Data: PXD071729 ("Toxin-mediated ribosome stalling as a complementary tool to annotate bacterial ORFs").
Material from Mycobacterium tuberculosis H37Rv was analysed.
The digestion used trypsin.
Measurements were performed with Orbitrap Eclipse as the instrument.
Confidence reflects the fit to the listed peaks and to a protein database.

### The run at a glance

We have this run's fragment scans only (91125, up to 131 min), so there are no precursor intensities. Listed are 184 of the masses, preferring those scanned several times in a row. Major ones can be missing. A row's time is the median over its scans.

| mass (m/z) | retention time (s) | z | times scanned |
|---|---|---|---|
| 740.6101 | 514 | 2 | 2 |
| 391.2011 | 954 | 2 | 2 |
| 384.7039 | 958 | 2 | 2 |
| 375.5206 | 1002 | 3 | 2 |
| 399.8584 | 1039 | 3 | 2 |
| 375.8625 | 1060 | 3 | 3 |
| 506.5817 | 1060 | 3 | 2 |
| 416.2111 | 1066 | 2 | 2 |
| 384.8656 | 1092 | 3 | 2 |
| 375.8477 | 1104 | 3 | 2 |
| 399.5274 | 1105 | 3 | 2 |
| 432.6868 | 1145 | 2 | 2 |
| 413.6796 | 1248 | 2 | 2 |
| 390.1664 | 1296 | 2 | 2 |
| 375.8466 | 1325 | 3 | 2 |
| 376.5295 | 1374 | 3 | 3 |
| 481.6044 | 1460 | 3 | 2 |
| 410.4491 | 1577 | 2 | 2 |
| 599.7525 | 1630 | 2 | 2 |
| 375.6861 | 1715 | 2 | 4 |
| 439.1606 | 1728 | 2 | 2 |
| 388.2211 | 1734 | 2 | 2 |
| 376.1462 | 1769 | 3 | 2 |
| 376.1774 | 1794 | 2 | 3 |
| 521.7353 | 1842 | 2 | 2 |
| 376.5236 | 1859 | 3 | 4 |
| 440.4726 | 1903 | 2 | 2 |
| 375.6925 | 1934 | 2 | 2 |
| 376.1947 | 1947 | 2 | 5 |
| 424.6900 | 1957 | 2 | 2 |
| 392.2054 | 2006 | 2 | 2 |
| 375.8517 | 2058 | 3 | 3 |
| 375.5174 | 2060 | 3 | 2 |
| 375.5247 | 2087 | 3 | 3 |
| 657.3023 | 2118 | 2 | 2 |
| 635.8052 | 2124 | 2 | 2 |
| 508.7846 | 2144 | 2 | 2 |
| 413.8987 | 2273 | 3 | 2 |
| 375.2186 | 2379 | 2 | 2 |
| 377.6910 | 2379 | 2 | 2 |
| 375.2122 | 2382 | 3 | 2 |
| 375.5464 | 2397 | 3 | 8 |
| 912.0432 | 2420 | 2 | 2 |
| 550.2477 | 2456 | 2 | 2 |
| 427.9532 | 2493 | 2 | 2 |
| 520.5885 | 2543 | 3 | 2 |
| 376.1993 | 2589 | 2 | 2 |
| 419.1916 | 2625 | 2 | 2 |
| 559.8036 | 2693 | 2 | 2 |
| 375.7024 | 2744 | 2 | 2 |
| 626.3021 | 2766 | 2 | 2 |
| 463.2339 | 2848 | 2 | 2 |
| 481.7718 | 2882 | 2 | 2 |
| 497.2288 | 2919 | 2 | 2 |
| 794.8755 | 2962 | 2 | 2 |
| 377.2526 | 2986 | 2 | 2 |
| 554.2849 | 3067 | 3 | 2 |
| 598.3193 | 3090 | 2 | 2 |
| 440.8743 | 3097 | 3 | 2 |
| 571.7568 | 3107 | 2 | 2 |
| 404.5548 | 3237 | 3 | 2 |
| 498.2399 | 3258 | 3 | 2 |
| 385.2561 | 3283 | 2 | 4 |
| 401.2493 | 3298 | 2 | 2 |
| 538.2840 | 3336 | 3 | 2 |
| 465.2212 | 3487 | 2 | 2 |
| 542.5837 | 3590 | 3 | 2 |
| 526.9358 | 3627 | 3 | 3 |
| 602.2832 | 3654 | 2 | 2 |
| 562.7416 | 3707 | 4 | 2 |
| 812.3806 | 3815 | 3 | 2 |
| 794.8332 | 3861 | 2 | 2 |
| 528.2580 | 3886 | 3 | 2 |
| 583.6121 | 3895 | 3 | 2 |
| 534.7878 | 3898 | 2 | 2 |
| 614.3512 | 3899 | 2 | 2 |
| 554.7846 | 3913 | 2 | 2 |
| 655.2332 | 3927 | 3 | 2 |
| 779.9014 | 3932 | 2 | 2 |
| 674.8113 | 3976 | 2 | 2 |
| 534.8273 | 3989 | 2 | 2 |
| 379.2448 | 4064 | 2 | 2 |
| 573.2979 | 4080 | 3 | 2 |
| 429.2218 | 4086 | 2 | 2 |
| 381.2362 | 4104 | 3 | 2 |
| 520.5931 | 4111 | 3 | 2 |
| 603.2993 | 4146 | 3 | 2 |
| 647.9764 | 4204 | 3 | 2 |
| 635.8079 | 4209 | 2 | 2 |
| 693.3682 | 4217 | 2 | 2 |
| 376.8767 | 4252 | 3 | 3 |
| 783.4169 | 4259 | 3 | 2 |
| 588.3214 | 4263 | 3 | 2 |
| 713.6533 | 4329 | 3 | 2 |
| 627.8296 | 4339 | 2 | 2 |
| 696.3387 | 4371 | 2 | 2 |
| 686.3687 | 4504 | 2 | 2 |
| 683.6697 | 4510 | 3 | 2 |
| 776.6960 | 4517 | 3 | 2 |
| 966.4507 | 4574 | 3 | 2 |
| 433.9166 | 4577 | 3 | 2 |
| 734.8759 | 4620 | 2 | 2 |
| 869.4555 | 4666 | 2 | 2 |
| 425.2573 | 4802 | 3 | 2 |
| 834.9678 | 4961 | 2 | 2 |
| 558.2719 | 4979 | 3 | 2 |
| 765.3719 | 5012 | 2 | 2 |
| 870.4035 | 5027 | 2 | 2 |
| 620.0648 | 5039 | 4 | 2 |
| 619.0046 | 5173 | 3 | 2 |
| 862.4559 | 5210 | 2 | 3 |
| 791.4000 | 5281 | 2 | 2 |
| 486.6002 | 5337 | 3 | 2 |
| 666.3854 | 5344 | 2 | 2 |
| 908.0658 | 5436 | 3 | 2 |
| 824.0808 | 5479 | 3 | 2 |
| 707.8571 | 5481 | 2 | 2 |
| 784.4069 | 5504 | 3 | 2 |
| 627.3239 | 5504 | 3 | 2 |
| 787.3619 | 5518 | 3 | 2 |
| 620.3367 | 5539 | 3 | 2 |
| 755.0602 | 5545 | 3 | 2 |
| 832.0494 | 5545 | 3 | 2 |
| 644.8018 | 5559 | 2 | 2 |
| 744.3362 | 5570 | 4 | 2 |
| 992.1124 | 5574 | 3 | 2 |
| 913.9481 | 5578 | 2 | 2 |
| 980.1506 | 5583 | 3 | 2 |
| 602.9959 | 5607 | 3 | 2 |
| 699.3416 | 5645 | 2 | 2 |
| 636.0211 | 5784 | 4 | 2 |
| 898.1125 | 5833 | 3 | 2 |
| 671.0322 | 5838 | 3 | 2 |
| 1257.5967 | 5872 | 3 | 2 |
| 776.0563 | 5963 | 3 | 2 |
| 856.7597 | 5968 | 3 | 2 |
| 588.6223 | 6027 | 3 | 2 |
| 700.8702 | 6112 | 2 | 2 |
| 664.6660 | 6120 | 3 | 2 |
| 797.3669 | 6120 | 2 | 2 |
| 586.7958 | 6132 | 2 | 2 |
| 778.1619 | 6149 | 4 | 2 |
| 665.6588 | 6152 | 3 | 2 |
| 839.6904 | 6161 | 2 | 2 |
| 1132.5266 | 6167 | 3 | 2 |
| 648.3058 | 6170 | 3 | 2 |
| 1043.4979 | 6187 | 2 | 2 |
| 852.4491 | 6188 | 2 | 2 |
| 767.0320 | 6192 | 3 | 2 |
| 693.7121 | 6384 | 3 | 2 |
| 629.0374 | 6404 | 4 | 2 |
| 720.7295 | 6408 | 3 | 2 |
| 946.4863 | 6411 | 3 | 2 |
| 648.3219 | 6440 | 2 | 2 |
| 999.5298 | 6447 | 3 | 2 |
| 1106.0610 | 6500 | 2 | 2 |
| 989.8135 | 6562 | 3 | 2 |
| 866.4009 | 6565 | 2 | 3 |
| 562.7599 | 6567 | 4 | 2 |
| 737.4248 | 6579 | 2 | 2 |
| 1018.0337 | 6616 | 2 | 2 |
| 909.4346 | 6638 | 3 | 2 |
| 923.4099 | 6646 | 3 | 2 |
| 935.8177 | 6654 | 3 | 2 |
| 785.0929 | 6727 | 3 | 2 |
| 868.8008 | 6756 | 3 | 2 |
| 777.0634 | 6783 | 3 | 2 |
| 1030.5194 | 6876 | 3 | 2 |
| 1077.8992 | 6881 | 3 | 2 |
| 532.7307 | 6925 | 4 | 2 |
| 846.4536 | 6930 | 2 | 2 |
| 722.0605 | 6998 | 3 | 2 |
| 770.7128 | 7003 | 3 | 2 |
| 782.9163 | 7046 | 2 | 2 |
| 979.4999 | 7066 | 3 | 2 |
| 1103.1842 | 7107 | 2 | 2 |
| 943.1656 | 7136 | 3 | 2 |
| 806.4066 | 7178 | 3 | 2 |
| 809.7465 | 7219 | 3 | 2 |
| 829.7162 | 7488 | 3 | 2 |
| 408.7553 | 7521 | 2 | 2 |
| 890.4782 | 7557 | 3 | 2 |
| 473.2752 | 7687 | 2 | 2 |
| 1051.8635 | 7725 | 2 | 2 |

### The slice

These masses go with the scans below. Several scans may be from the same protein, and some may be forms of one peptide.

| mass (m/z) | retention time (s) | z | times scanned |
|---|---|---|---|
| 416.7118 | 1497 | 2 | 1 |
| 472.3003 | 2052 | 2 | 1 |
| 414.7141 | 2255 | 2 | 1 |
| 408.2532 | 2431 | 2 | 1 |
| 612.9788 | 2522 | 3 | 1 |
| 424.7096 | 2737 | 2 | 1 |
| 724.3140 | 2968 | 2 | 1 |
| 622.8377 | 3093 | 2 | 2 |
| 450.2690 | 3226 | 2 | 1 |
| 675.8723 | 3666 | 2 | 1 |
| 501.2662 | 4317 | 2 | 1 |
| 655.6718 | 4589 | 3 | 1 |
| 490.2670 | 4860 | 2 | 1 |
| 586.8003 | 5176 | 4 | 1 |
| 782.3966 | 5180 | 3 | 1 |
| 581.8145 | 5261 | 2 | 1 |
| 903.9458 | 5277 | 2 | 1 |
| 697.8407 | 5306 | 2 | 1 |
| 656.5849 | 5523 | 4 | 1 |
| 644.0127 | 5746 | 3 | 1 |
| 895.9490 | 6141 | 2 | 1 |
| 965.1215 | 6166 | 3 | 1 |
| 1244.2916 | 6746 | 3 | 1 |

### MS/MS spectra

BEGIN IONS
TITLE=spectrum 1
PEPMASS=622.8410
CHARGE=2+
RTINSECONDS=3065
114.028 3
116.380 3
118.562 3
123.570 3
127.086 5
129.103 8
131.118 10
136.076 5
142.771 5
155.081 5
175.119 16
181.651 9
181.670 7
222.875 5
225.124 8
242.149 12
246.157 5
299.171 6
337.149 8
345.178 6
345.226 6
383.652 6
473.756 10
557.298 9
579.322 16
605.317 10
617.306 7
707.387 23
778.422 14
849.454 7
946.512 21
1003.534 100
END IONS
Best candidate: IQGPAAQAYVAR
Match confidence: very high
Source protein: Possible membrane protein (Rv1249c, O50464)
Fragment matches:
m/z 175.119: y1
m/z 246.157: y2
m/z 345.226: y3
m/z 579.322: y5
m/z 707.387: y6
m/z 778.422: y7
m/z 849.454: y8
m/z 946.512: y9
m/z 473.756: y9^2
m/z 1003.534: y10
m/z 242.149: b2
m/z 299.171: b3
m/z 225.124: b2-NH3
m/z 127.086: int. GP-CO
m/z 155.081: int. GP
m/z 136.076: imm. Y

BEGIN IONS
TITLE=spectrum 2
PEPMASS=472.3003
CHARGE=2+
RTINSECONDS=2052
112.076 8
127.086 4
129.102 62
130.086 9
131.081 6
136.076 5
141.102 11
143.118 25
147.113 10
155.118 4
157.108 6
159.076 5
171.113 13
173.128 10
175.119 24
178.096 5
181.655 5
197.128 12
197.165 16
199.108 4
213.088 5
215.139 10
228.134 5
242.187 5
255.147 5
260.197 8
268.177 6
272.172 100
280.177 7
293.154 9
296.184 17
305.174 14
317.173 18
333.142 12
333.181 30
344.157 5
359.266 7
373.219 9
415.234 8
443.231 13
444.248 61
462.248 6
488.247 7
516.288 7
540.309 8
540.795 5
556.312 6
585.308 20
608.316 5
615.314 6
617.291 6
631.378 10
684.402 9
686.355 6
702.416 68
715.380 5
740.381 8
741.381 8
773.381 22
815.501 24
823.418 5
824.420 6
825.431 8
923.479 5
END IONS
Best candidate: KIAGSQVLK
Match confidence: very high
Source protein: Elongation factor G (fusA, P9WNM7)
Fragment matches:
m/z 147.113: y1
m/z 260.197: y2
m/z 359.266: y3
m/z 631.378: y6
m/z 702.416: y7
m/z 815.501: y8
m/z 242.187: b2
m/z 684.402: b7
m/z 129.102: y1-H2O
m/z 130.086: y1-NH3

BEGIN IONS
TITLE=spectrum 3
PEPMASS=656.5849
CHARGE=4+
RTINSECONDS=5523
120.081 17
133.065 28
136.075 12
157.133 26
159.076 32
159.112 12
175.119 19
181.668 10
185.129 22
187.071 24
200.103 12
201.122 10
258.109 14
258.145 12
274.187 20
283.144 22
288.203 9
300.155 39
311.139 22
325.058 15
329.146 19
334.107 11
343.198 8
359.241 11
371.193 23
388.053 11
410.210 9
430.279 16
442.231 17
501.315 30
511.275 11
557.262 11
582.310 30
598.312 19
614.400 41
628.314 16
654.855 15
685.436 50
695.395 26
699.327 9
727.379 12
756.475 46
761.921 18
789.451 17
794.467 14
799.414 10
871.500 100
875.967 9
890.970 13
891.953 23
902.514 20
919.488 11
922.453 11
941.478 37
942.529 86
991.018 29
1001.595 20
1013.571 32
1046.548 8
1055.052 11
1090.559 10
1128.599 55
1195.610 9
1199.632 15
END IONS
Best candidate: DASGIAQVVFRDPQDTEVLAQAHR
Match confidence: high
Source protein: Aspartate--tRNA(Asp/Asn) ligase (aspS, P9WFW3)
Fragment matches:
m/z 175.119: y1
m/z 511.275: y4
m/z 582.310: y5
m/z 695.395: y6
m/z 794.467: y7
m/z 891.953: y15^2
m/z 941.478: y16^2
m/z 991.018: y17^2
m/z 1055.052: y18^2
m/z 1090.559: y19^2
m/z 727.379: y19^3
m/z 187.071: b2
m/z 283.144: y5-NH3^2
m/z 159.076: a2
m/z 258.145: int. SGI
m/z 120.081: imm. F
Probable co-eluting peptide: LADAADAALAAALR/2 at m/z 656.86, with b2 185.129, y2 288.203, b3 300.155, y3 359.241, b4 371.193, y4 430.279, b5 442.231, y5 501.315, y6 614.400, y7 685.436, b8 699.327, y8 756.475, y9 871.500, y11 1013.571, y12 1128.599, y13 1199.632

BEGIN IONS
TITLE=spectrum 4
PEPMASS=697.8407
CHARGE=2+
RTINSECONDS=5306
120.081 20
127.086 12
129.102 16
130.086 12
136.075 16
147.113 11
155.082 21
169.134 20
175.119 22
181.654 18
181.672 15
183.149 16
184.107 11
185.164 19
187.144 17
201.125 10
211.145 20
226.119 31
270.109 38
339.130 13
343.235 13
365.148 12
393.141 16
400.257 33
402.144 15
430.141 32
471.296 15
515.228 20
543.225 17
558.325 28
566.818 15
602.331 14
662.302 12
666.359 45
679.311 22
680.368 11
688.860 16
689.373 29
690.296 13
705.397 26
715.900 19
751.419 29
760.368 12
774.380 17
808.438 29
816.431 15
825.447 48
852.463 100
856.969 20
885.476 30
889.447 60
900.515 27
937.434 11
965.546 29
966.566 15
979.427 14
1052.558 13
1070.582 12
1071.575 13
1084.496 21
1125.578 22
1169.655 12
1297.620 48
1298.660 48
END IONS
Best candidate: PGDC[Carbamidomethyl]IFFSAGPVK
Match confidence: very high
Source protein: Aspartate--tRNA(Asp/Asn) ligase (aspS, P9WFW3)
Fragment matches:
m/z 147.113: y1
m/z 343.235: y3
m/z 400.257: y4
m/z 471.296: y5
m/z 558.325: y6
m/z 705.397: y7
m/z 852.463: y8
m/z 965.546: y9
m/z 1125.578: y10
m/z 1297.620: y12
m/z 155.082: b2
m/z 270.109: b3
m/z 430.141: b4
m/z 543.225: b5
m/z 690.296: b6
m/z 129.102: y1-H2O
m/z 130.086: y1-NH3
m/z 127.086: a2
m/z 402.144: a4
m/z 515.228: a5
m/z 662.302: a6
m/z 226.119: int. AGP
m/z 120.081: imm. F

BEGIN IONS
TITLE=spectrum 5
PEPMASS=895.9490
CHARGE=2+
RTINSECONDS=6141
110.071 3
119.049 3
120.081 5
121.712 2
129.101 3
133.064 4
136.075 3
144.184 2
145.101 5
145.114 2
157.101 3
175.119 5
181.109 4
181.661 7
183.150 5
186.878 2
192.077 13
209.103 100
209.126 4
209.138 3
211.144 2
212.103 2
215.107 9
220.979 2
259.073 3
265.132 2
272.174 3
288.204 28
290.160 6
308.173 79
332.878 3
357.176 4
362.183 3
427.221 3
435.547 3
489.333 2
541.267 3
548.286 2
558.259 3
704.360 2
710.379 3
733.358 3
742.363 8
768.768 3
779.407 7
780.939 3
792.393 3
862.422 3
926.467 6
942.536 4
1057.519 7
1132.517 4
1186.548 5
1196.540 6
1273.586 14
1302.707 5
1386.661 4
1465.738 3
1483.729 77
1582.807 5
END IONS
Best candidate: AHVPLSEMFGYVGDLR
Match confidence: very high
Source protein: Elongation factor G (fusA, P9WNM7)
Fragment matches:
m/z 175.119: y1
m/z 288.204: y2
m/z 779.407: y7
m/z 926.467: y8
m/z 1057.519: y9
m/z 1186.548: y10
m/z 1273.586: y11
m/z 1386.661: y12
m/z 1483.729: y13
m/z 742.363: y13^2
m/z 1582.807: y14
m/z 209.103: b2
m/z 308.173: b3
m/z 733.358: y13-H2O^2
m/z 290.160: b3-H2O
m/z 181.109: a2
m/z 183.150: int. PL-CO
m/z 211.144: int. PL
m/z 427.221: int. PLSE
m/z 558.259: int. PLSEM
m/z 110.071: imm. H
m/z 120.081: imm. F
m/z 136.075: imm. Y

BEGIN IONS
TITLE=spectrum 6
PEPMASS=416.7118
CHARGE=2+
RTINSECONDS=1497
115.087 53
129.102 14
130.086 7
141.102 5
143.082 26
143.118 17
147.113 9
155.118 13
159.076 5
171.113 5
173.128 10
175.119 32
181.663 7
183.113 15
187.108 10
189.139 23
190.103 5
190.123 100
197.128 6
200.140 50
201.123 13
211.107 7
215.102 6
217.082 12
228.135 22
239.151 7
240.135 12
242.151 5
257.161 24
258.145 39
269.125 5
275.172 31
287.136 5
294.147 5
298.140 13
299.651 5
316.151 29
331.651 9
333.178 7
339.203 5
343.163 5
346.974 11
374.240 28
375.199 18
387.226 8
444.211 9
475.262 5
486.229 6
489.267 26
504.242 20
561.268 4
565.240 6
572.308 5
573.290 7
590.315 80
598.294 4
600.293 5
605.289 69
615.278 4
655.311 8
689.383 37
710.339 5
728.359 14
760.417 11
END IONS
Best candidate: NLTEAER
Match confidence: very high
Source protein: Aspartate--tRNA(Asp/Asn) ligase (aspS, P9WFW3)
Fragment matches:
m/z 175.119: y1
m/z 375.199: y3
m/z 504.242: y4
m/z 605.289: y5
m/z 228.135: b2
m/z 287.136: y2-NH3
m/z 486.229: y4-H2O
m/z 294.147: y5-H2O^2
m/z 211.107: b2-NH3
m/z 200.140: a2
Probable co-eluting peptide: AAVTDVQK/2 at m/z 416.23, with b2 143.082, y1 147.113, b3 242.151, y2 275.172, y3 374.240, y4 489.267, y5 590.315, y6 689.383, y7 760.417

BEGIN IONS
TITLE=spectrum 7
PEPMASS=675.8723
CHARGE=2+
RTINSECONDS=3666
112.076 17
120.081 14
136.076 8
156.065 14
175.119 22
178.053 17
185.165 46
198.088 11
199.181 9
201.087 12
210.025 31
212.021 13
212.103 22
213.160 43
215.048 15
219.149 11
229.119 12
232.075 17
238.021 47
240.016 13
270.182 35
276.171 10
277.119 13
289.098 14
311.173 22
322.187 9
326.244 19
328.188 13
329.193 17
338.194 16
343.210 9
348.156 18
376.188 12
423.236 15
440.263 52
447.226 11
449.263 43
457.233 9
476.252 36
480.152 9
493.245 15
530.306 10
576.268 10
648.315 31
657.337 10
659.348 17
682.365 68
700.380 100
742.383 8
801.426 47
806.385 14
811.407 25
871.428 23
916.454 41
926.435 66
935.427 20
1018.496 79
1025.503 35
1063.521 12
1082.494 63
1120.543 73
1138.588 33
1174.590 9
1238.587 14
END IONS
Best candidate: VILVDEPAGQPGR
Match confidence: very high
Source protein: Uncharacterized protein Rv2886c (Rv2886c, P9WL35)
Fragment matches:
m/z 175.119: y1
m/z 329.193: y3
m/z 682.365: y7
m/z 811.407: y8
m/z 926.435: y9
m/z 1025.503: y10
m/z 1138.588: y11
m/z 213.160: b2
m/z 326.244: b3
m/z 185.165: a2
m/z 328.188: int. LVD
m/z 457.233: int. LVDE
Probable co-eluting peptide: AC[Carbamidomethyl]GFDTPYPPAR/2 at m/z 676.31, with b2 232.075, b3 289.098, y3 343.210, y4 440.263, y6 700.380, y7 801.426, y8 916.454, y9 1063.521, y10 1120.543

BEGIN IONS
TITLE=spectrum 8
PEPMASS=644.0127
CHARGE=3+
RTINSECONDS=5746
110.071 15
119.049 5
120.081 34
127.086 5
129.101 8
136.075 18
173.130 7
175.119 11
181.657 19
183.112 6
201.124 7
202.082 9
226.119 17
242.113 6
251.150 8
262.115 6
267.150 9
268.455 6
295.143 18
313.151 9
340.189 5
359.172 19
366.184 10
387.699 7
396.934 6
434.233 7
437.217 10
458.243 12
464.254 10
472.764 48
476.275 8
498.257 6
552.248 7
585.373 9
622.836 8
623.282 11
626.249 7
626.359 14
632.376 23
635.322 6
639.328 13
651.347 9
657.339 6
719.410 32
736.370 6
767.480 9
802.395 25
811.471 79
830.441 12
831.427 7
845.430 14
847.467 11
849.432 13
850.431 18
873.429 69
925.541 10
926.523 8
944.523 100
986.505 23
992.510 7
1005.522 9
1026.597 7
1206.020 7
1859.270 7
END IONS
Best candidate: LHPGSFYALPQSPQLFK
Match confidence: very high
Source protein: Aspartate--tRNA(Asp/Asn) ligase (aspS, P9WFW3)
Fragment matches:
m/z 632.376: y5
m/z 719.410: y6
m/z 847.467: y7
m/z 944.523: y8
m/z 472.764: y8^2
m/z 251.150: b2
m/z 639.328: b6
m/z 802.395: b7
m/z 873.429: b8
m/z 437.217: b8^2
m/z 986.505: b9
m/z 129.101: y1-H2O
m/z 830.441: y7-NH3
m/z 926.523: y8-H2O
m/z 464.254: y8-NH3^2
m/z 845.430: a8
m/z 226.119: int. PQ
m/z 242.113: int. PGS
m/z 295.143: int. PQS-H2O
m/z 313.151: int. PQS
m/z 552.248: int. PGSFY
m/z 623.282: int. PGSFYA
m/z 651.347: int. PQSPQL
m/z 110.071: imm. H
m/z 120.081: imm. F
m/z 136.075: imm. Y

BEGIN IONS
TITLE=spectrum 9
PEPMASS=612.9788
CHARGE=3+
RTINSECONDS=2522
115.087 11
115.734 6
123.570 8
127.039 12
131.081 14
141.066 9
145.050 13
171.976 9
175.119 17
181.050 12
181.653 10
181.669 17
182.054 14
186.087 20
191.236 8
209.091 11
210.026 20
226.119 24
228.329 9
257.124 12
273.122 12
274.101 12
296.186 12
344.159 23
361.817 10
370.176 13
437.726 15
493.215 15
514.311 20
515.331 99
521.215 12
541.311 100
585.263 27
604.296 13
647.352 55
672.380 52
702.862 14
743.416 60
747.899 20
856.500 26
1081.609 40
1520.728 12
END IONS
Best candidate: SANAAEPDPQLAGTGGRPK
Match confidence: high
Source protein: Possible membrane protein (Rv1249c, O50464)
Fragment matches:
m/z 514.311: y5
m/z 672.380: y7
m/z 743.416: y8
m/z 856.500: y9
m/z 1081.609: y11
m/z 541.311: y11^2
m/z 647.352: y13^2
m/z 273.122: b3
m/z 344.159: b4
m/z 702.862: y14-H2O^2
m/z 141.066: b2-H2O
m/z 131.081: a2
m/z 186.087: int. AN
m/z 226.119: int. PQ
m/z 257.124: int. ANA

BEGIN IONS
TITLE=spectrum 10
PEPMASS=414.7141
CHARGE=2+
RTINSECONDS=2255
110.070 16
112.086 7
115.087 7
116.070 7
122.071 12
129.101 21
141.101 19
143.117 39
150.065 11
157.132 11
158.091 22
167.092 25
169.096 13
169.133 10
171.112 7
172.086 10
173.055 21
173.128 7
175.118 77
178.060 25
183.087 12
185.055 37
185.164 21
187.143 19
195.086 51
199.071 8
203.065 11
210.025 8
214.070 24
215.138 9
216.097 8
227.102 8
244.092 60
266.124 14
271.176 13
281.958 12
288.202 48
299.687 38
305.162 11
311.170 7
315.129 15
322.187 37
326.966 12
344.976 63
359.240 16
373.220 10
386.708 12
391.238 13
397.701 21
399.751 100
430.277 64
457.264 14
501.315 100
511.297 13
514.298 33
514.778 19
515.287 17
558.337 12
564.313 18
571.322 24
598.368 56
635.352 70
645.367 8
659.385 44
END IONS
Best candidate: DDPAAAIR
Match confidence: very high
Source protein: Aspartate--tRNA(Asp/Asn) ligase (aspS, P9WFW3)
Fragment matches:
m/z 175.118: y1
m/z 288.202: y2
m/z 359.240: y3
m/z 430.277: y4
m/z 501.315: y5
m/z 598.368: y6
m/z 299.687: y6^2
m/z 158.091: y1-NH3
m/z 271.176: y2-NH3
m/z 203.065: a2
m/z 311.170: int. PAAA
m/z 112.086: imm. R-NH3

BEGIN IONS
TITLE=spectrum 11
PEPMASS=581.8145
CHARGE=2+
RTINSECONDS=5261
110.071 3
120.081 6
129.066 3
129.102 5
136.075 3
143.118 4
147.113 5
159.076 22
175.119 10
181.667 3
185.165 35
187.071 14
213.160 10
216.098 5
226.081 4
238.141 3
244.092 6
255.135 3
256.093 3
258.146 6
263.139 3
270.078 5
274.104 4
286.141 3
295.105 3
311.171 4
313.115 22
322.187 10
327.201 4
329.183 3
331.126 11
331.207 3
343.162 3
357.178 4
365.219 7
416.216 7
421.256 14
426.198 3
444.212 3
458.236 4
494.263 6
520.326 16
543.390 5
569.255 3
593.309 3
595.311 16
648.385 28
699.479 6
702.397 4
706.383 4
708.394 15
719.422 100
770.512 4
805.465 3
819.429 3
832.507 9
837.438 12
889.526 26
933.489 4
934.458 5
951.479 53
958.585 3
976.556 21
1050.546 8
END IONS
Best candidate: DASGIAQVVFR
Match confidence: very high
Source protein: Aspartate--tRNA(Asp/Asn) ligase (aspS, P9WFW3)
Fragment matches:
m/z 175.119: y1
m/z 322.187: y2
m/z 421.256: y3
m/z 520.326: y4
m/z 648.385: y5
m/z 719.422: y6
m/z 832.507: y7
m/z 889.526: y8
m/z 976.556: y9
m/z 187.071: b2
m/z 274.104: b3
m/z 331.126: b4
m/z 444.212: b5
m/z 702.397: y6-NH3
m/z 256.093: b3-H2O
m/z 313.115: b4-H2O
m/z 426.198: b5-H2O
m/z 159.076: a2
m/z 416.216: a5
m/z 216.098: int. ASG
m/z 258.146: int. SGI
m/z 327.201: int. QVV
m/z 329.183: int. ASGI
m/z 120.081: imm. F

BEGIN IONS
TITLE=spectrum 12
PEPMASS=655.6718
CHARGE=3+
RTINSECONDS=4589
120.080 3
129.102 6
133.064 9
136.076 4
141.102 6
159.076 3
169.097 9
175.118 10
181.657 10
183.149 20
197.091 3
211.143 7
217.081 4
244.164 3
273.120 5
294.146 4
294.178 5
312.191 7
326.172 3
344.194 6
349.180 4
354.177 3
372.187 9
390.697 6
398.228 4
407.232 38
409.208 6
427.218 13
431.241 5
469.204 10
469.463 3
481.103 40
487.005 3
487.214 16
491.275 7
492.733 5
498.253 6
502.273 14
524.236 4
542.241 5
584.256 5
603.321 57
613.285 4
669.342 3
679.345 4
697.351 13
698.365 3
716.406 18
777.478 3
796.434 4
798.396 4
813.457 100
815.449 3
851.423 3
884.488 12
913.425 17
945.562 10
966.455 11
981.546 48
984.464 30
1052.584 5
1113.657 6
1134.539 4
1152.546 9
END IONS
Best candidate: TGGGVDPLTDAPAPITAQQR
Match confidence: very high
Source protein: Aspartate--tRNA(Asp/Asn) ligase (aspS, P9WFW3)
Fragment matches:
m/z 175.118: y1
m/z 502.273: y4
m/z 603.321: y5
m/z 716.406: y6
m/z 813.457: y7
m/z 407.232: y7^2
m/z 884.488: y8
m/z 981.546: y9
m/z 491.275: y9^2
m/z 1052.584: y10
m/z 159.076: b2
m/z 273.120: b4
m/z 372.187: b5
m/z 487.214: b6
m/z 697.351: b8
m/z 798.396: b9
m/z 913.425: b10
m/z 984.464: b11
m/z 1152.546: b13
m/z 796.434: y7-NH3
m/z 398.228: y7-H2O^2
m/z 354.177: b5-H2O
m/z 469.204: b6-H2O
m/z 679.345: b8-H2O
m/z 966.455: b11-H2O
m/z 1134.539: b13-H2O
m/z 344.194: a5
m/z 141.102: int. AP-CO
m/z 169.097: int. AP
m/z 183.149: int. PL-CO
m/z 211.143: int. PL
m/z 217.081: int. TD
m/z 294.178: int. PLT-H2O
m/z 312.191: int. PLT
m/z 326.172: int. DPL
m/z 427.218: int. DPLT
m/z 498.253: int. PLTDA

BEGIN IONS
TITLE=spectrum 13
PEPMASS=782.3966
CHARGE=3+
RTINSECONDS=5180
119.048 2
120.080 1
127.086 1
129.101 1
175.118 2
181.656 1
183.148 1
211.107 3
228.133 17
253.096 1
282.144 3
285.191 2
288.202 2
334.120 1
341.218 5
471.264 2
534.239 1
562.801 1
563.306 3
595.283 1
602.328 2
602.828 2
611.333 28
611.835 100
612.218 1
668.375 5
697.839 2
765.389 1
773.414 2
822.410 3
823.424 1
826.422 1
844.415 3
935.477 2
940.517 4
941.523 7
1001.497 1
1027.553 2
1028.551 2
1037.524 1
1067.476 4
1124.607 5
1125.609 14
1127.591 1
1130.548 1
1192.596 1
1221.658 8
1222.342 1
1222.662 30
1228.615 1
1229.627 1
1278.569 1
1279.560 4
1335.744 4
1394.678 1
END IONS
Best candidate: TGLADHVGAKPGDC[Carbamidomethyl]IFFSAGPVK via the M+1 peak
Match confidence: low
Source protein: Aspartate--tRNA(Asp/Asn) ligase (aspS, P9WFW3), if the peptide is right
Fragment matches:
m/z 1394.678: y13
m/z 697.839: y13^2
m/z 595.283: b6
m/z 822.410: b9
m/z 129.101: y1-H2O
m/z 935.477: y18-NH3^2
m/z 120.080: imm. F

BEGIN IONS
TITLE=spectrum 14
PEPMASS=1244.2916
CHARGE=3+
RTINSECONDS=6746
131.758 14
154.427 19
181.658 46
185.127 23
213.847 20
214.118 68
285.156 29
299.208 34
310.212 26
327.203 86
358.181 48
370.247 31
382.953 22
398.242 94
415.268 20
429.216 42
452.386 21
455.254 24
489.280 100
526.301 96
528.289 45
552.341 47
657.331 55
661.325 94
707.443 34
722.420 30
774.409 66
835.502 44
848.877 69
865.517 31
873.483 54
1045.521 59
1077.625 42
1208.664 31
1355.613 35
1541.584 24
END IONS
Best candidate: AAALAQPVILEPIM[Oxidation]AVEVTTPEDYM[Oxidation]GDVIGDLNSR
Match confidence: high
Source protein: Elongation factor G (fusA, P9WNM7)
Fragment matches:
m/z 489.280: y4
m/z 661.325: y6
m/z 774.409: y7
m/z 873.483: y8
m/z 1045.521: y10
m/z 1355.613: y12
m/z 848.877: y15^2
m/z 214.118: b3
m/z 327.203: b4
m/z 398.242: b5
m/z 526.301: b6
m/z 722.420: b8
m/z 835.502: b9
m/z 1077.625: b11
m/z 358.181: y3-H2O
m/z 299.208: a4
m/z 370.247: a5
m/z 185.127: int. AL
m/z 310.212: int. PVI
m/z 429.216: int. PIM[Oxidation]A
m/z 552.341: int. PVILE
m/z 657.331: int. PIM[Oxidation]AVE

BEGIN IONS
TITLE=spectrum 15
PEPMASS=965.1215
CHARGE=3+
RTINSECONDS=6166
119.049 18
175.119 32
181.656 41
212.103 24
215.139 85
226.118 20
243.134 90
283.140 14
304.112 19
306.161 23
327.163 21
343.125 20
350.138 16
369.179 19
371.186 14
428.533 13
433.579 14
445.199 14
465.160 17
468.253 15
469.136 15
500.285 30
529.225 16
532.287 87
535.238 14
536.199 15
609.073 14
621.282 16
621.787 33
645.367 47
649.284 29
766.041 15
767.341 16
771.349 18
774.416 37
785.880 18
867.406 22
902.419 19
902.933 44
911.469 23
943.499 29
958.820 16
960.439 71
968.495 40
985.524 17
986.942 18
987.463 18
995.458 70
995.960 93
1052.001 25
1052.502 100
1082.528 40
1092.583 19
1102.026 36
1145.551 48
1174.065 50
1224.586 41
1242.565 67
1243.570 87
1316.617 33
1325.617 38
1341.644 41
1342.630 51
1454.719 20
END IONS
Best candidate: IESDTGSVLADAYDIVC[Carbamidomethyl]NGHEIGGGSVR via the M+2 peak
Match confidence: moderate
Close rivals: IESDTGSVLADAYDIVC[Carbamidomethyl]N[Deamidated]GHEIGGGSVR via the M+1 peak (very low)
A deamidated peptide is hard to tell from a heavier isotope of the unmodified one.
Source protein: Aspartate--tRNA(Asp/Asn) ligase (aspS, P9WFW3)
Fragment matches, assuming the first:
m/z 175.119: y1
m/z 532.287: y6
m/z 645.367: y7
m/z 774.416: y8
m/z 911.469: y9
m/z 968.495: y10
m/z 1082.528: y11
m/z 1242.565: y12
m/z 621.787: y12^2
m/z 1341.644: y13
m/z 1454.719: y14
m/z 902.419: y17^2
m/z 995.458: y19^2
m/z 1052.001: y20^2
m/z 243.134: b2
m/z 445.199: b4
m/z 986.942: y19-NH3^2
m/z 1316.617: y26-NH3^2
m/z 771.349: b8-H2O
m/z 215.139: a2
m/z 304.112: int. SDT
m/z 350.138: int. DAY
m/z 465.160: int. DAYD
m/z 995.960: y19^2 M+1
m/z 1052.502: y20^2 M+1
m/z 1243.570: y12 M+1

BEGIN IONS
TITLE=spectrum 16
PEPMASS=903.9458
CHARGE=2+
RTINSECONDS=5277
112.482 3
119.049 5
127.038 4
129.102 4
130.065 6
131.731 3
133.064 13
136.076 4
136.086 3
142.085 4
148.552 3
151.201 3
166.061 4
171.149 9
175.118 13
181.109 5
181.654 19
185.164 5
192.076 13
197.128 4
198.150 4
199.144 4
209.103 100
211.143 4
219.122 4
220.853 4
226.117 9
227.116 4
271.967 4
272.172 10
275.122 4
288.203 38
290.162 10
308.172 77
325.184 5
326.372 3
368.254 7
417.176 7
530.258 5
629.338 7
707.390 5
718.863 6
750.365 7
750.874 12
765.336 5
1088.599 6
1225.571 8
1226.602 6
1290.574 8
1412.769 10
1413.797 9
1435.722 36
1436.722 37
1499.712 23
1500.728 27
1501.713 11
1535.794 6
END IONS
Relative to scan 5, the neutral mass is about 15.99 Da heavier. Recurring here: scan 5's b2, b3, y1 and y2. Shifted by that mass, divided by the ion's charge: that scan's y13 to 1499.712, y13^2 to 750.365.
Best candidate: AHVPLSEM[Oxidation]FGYVGDLR
Match confidence: high
Source protein: Elongation factor G (fusA, P9WNM7)
Fragment matches:
m/z 175.118: y1
m/z 288.203: y2
m/z 1499.712: y13
m/z 750.365: y13^2
m/z 209.103: b2
m/z 308.172: b3
m/z 1435.722: y13-CH4SO
m/z 290.162: b3-H2O
m/z 181.109: a2
m/z 197.128: int. VP
m/z 211.143: int. PL
m/z 136.076: imm. Y
m/z 1436.722: y13-CH4SO M+1
m/z 1500.728: y13 M+1

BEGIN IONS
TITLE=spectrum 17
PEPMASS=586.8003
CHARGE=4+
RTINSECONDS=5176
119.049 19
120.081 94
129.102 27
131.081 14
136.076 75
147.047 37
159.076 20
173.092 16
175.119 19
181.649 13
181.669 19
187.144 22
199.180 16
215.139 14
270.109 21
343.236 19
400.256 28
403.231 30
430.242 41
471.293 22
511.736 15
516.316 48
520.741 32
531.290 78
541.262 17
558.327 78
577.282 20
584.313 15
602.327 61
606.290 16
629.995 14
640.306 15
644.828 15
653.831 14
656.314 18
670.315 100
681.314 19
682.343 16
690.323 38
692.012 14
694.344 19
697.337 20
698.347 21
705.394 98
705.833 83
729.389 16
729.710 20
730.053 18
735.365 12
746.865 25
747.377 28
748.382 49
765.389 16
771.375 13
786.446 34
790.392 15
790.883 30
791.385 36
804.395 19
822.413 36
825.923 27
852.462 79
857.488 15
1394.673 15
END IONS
Against scan 4, the neutral mass is about 949.51 Da heavier. Shared peaks include that scan's y3, y4, y5, y6, y7 and y8.
Best candidate: TGLADHVGAKPGDC[Carbamidomethyl]IFFSAGPVK
Match confidence: very high
Source protein: Aspartate--tRNA(Asp/Asn) ligase (aspS, P9WFW3)
Fragment matches:
m/z 343.236: y3
m/z 400.256: y4
m/z 471.293: y5
m/z 558.327: y6
m/z 705.394: y7
m/z 852.462: y8
m/z 1394.673: y13
m/z 825.923: y16^2
m/z 748.382: y22^3
m/z 159.076: b2
m/z 822.413: b9
m/z 690.323: b14^2
m/z 746.865: b15^2
m/z 129.102: y1-H2O
m/z 640.306: y12-H2O^2
m/z 804.395: b9-H2O
m/z 681.314: b14-H2O^2
m/z 131.081: a2
m/z 270.109: int. PGD
m/z 120.081: imm. F
Probable co-eluting peptide: TLGTDAVDEAGNVIVER/3 at m/z 586.97, with y1 175.119, b2 215.139, y3 403.231, y4 516.316, y7 786.446, y8 857.488

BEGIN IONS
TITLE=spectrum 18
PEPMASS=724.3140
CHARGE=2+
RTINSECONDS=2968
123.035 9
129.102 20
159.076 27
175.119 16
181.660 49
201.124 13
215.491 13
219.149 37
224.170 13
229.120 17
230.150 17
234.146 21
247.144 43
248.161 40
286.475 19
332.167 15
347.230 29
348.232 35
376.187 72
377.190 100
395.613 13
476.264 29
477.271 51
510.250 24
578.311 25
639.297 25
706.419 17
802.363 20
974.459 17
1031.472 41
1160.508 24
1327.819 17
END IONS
Best candidate: TGEEGATYEFESK
Match confidence: very high
Source protein: Elongation factor G (fusA, P9WNM7)
Fragment matches:
m/z 234.146: y2
m/z 510.250: y4
m/z 639.297: y5
m/z 802.363: y6
m/z 974.459: y8
m/z 1031.472: y9
m/z 1160.508: y10
m/z 159.076: b2
m/z 129.102: y1-H2O

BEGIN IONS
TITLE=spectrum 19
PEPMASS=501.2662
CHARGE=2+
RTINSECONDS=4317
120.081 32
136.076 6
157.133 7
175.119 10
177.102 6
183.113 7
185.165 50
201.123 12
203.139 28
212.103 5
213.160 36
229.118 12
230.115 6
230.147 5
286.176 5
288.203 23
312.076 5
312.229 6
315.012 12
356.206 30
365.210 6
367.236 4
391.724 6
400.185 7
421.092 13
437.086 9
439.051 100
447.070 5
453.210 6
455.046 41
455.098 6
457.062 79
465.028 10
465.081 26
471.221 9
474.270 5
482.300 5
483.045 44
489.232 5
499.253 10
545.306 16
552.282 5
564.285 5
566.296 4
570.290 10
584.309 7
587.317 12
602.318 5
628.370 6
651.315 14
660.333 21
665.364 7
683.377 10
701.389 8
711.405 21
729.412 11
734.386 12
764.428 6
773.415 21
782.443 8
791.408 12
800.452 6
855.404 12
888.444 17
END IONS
Best candidate: LDLDAADLR
Match confidence: high
Source protein: HTH-type transcriptional regulator Rv0792c (Rv0792c, O86331)
Fragment matches:
m/z 175.119: y1
m/z 288.203: y2
m/z 474.270: y4
m/z 545.306: y5
m/z 660.333: y6
m/z 773.415: y7
m/z 888.444: y8
m/z 229.118: b2
m/z 201.123: a2

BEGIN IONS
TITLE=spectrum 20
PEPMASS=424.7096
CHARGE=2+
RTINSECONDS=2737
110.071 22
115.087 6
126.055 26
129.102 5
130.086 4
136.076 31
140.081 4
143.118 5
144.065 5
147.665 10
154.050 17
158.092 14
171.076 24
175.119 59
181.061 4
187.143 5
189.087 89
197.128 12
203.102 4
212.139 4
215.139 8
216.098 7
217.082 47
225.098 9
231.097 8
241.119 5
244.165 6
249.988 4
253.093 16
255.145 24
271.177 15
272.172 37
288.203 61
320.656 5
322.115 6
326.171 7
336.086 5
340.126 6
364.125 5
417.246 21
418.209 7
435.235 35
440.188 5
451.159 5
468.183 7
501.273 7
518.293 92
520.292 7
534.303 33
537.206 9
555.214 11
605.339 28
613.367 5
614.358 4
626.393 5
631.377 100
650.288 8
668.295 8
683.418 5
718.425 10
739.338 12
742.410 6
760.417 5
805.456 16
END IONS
Best candidate: not identified
Seems to contain ions of: SQDHSLAVYPR/3 at m/z 424.88, with y1 175.119, b2 216.098, y2 272.172, y3 435.235, b4 468.183, y4 534.303, b5 555.214, y5 605.339, b6 668.295, y6 718.425, b7 739.338, y7 805.456

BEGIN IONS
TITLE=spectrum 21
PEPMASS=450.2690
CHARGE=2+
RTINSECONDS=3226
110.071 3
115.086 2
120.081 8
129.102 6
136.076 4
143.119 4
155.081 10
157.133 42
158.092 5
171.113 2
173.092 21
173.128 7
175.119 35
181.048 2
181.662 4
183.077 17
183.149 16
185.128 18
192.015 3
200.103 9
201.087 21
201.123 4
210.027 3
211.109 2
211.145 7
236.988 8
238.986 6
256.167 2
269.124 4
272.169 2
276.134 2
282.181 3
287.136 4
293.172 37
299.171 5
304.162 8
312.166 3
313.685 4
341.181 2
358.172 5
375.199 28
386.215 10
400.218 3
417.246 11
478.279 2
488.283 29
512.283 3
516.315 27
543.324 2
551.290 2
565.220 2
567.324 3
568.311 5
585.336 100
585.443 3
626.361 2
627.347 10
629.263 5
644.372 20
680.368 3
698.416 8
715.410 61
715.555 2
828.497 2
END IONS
Best candidate: ALAQVIER
Match confidence: very high
Source protein: Possible membrane protein (Rv1249c, O50464)
Fragment matches:
m/z 175.119: y1
m/z 304.162: y2
m/z 417.246: y3
m/z 516.315: y4
m/z 644.372: y5
m/z 715.410: y6
m/z 828.497: y7
m/z 185.128: b2
m/z 256.167: b3
m/z 158.092: y1-NH3
m/z 287.136: y2-NH3
m/z 400.218: y3-NH3
m/z 626.361: y5-H2O
m/z 627.347: y5-NH3
m/z 313.685: y5-H2O^2
m/z 157.133: a2
m/z 299.171: int. AQV
Probable co-eluting peptide: EALPLAER/2 at m/z 449.75, with b2 201.087, y3 375.199, y4 488.283, y5 585.336, y6 698.416

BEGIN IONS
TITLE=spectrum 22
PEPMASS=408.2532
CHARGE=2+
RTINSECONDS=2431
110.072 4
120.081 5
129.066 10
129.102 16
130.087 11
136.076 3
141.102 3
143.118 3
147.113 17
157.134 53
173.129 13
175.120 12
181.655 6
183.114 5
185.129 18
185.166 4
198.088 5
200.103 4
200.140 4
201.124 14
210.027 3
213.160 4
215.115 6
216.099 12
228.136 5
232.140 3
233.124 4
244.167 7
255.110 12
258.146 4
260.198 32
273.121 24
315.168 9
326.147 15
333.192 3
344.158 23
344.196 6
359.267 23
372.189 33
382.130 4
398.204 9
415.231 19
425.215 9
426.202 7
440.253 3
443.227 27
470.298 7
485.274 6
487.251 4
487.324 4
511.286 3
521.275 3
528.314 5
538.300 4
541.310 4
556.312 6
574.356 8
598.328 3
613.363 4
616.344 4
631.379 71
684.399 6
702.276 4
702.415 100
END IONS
Relative to scan 2, this peptide measures about 128.09 Da lighter. Recurring here: that scan's y1, y2, y3, y6 and y7. Moved by the same mass: scan 2's b7 to 556.312 (b6 here).
Best candidate: IAGSQVLK
Match confidence: very high
Source protein: Elongation factor G (fusA, P9WNM7)
Fragment matches:
m/z 147.113: y1
m/z 260.198: y2
m/z 359.267: y3
m/z 487.324: y4
m/z 244.167: y4^2
m/z 574.356: y5
m/z 631.379: y6
m/z 702.415: y7
m/z 185.129: b2
m/z 556.312: b6
m/z 129.102: y1-H2O
m/z 130.087: y1-NH3
m/z 470.298: y4-NH3
m/z 613.363: y6-H2O
m/z 538.300: b6-H2O
m/z 157.134: a2
m/z 528.314: a6
m/z 129.066: int. AG
m/z 185.166: int. VL-CO
m/z 198.088: int. SQ-H2O
m/z 200.140: int. QV-CO
m/z 213.160: int. VL
m/z 216.099: int. SQ
m/z 228.136: int. QV
m/z 255.110: int. GSQ-H2O
m/z 273.121: int. GSQ
m/z 315.168: int. SQV
m/z 344.158: int. AGSQ
m/z 372.189: int. GSQV

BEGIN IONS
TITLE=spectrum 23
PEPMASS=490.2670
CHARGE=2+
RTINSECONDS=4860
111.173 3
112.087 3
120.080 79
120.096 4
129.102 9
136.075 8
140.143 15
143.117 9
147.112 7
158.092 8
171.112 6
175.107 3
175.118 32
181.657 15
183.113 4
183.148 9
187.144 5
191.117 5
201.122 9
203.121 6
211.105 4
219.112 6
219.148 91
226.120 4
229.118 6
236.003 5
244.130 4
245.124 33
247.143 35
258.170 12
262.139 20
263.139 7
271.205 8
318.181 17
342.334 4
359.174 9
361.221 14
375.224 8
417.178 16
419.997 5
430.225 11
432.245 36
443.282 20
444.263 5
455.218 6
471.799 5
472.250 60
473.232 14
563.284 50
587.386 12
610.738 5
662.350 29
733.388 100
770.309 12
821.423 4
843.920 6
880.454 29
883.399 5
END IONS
Best candidate: VFAVMGLDK
Match confidence: very high
Source protein: Aspartate--tRNA(Asp/Asn) ligase (aspS, P9WFW3)
Fragment matches:
m/z 147.112: y1
m/z 262.139: y2
m/z 375.224: y3
m/z 432.245: y4
m/z 563.284: y5
m/z 662.350: y6
m/z 733.388: y7
m/z 880.454: y8
m/z 247.143: b2
m/z 318.181: b3
m/z 129.102: y1-H2O
m/z 244.130: y2-H2O
m/z 219.148: a2
m/z 143.117: int. AV-CO
m/z 171.112: int. AV
m/z 191.117: int. FA-CO
m/z 201.122: int. LD-CO
m/z 219.112: int. FA
m/z 229.118: int. LD
m/z 359.174: int. AVMG
m/z 417.178: int. MGLD
m/z 120.080: imm. F

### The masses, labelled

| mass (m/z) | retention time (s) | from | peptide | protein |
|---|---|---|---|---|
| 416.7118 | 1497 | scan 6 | NLTEAER | aspS |
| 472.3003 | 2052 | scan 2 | KIAGSQVLK | fusA |
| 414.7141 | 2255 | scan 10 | DDPAAAIR | aspS |
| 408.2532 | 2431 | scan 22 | IAGSQVLK | fusA |
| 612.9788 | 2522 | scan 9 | SANAAEPDPQLAGTGGRPK | Possible membrane protein (O50464) |
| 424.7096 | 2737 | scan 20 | unknown | - |
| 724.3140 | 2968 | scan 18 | TGEEGATYEFESK | fusA |
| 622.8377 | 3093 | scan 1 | IQGPAAQAYVAR | Possible membrane protein (O50464) |
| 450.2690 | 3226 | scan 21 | ALAQVIER | Possible membrane protein (O50464) |
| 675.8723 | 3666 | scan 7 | VILVDEPAGQPGR | Rv2886c |
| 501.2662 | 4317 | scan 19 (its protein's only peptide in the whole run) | LDLDAADLR | Rv0792c (rests on one peptide) |
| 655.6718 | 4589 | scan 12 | TGGGVDPLTDAPAPITAQQR | aspS |
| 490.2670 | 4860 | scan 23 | VFAVMGLDK | aspS |
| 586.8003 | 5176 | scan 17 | TGLADHVGAKPGDC[Carbamidomethyl]IFFSAGPVK | aspS |
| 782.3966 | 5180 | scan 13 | TGLADHVGAKPGDC[Carbamidomethyl]IFFSAGPVK via the M+1 peak (uncertain) | aspS, if the peptide is right |
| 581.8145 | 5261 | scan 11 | DASGIAQVVFR | aspS |
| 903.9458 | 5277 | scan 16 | AHVPLSEM[Oxidation]FGYVGDLR | fusA |
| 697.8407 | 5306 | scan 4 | PGDC[Carbamidomethyl]IFFSAGPVK | aspS |
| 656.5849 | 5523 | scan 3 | DASGIAQVVFRDPQDTEVLAQAHR | aspS |
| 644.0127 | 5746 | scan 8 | LHPGSFYALPQSPQLFK | aspS |
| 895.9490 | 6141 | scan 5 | AHVPLSEMFGYVGDLR | fusA |
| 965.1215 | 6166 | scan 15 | IESDTGSVLADAYDIVC[Carbamidomethyl]NGHEIGGGSVR via the M+2 peak (uncertain) | aspS |
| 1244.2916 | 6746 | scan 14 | AAALAQPVILEPIM[Oxidation]AVEVTTPEDYM[Oxidation]GDVIGDLNSR | fusA |

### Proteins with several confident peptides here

- Scans 1, 9 and 21: 3 peptides of Possible membrane protein (Rv1249c, O50464). These scans cover residues 16-34, 39-46 and 50-61 of its 262 residues.
- Scans 2, 5, 14, 16, 18 and 22: 5 peptides of Elongation factor G (fusA, P9WNM7). These scans cover residues 523-535, 590-598, 600-634 and 652-667 of its 701 residues.
- Scans 3, 4, 6, 8, 10, 11, 12, 15, 17 and 23: 10 peptides of Aspartate--tRNA(Asp/Asn) ligase (aspS, P9WFW3). These scans cover residues 41-64, 134-141, 184-200, 363-392, 465-492, 502-510 and 560-579 of its 594 residues. Scan 13 may belong here too.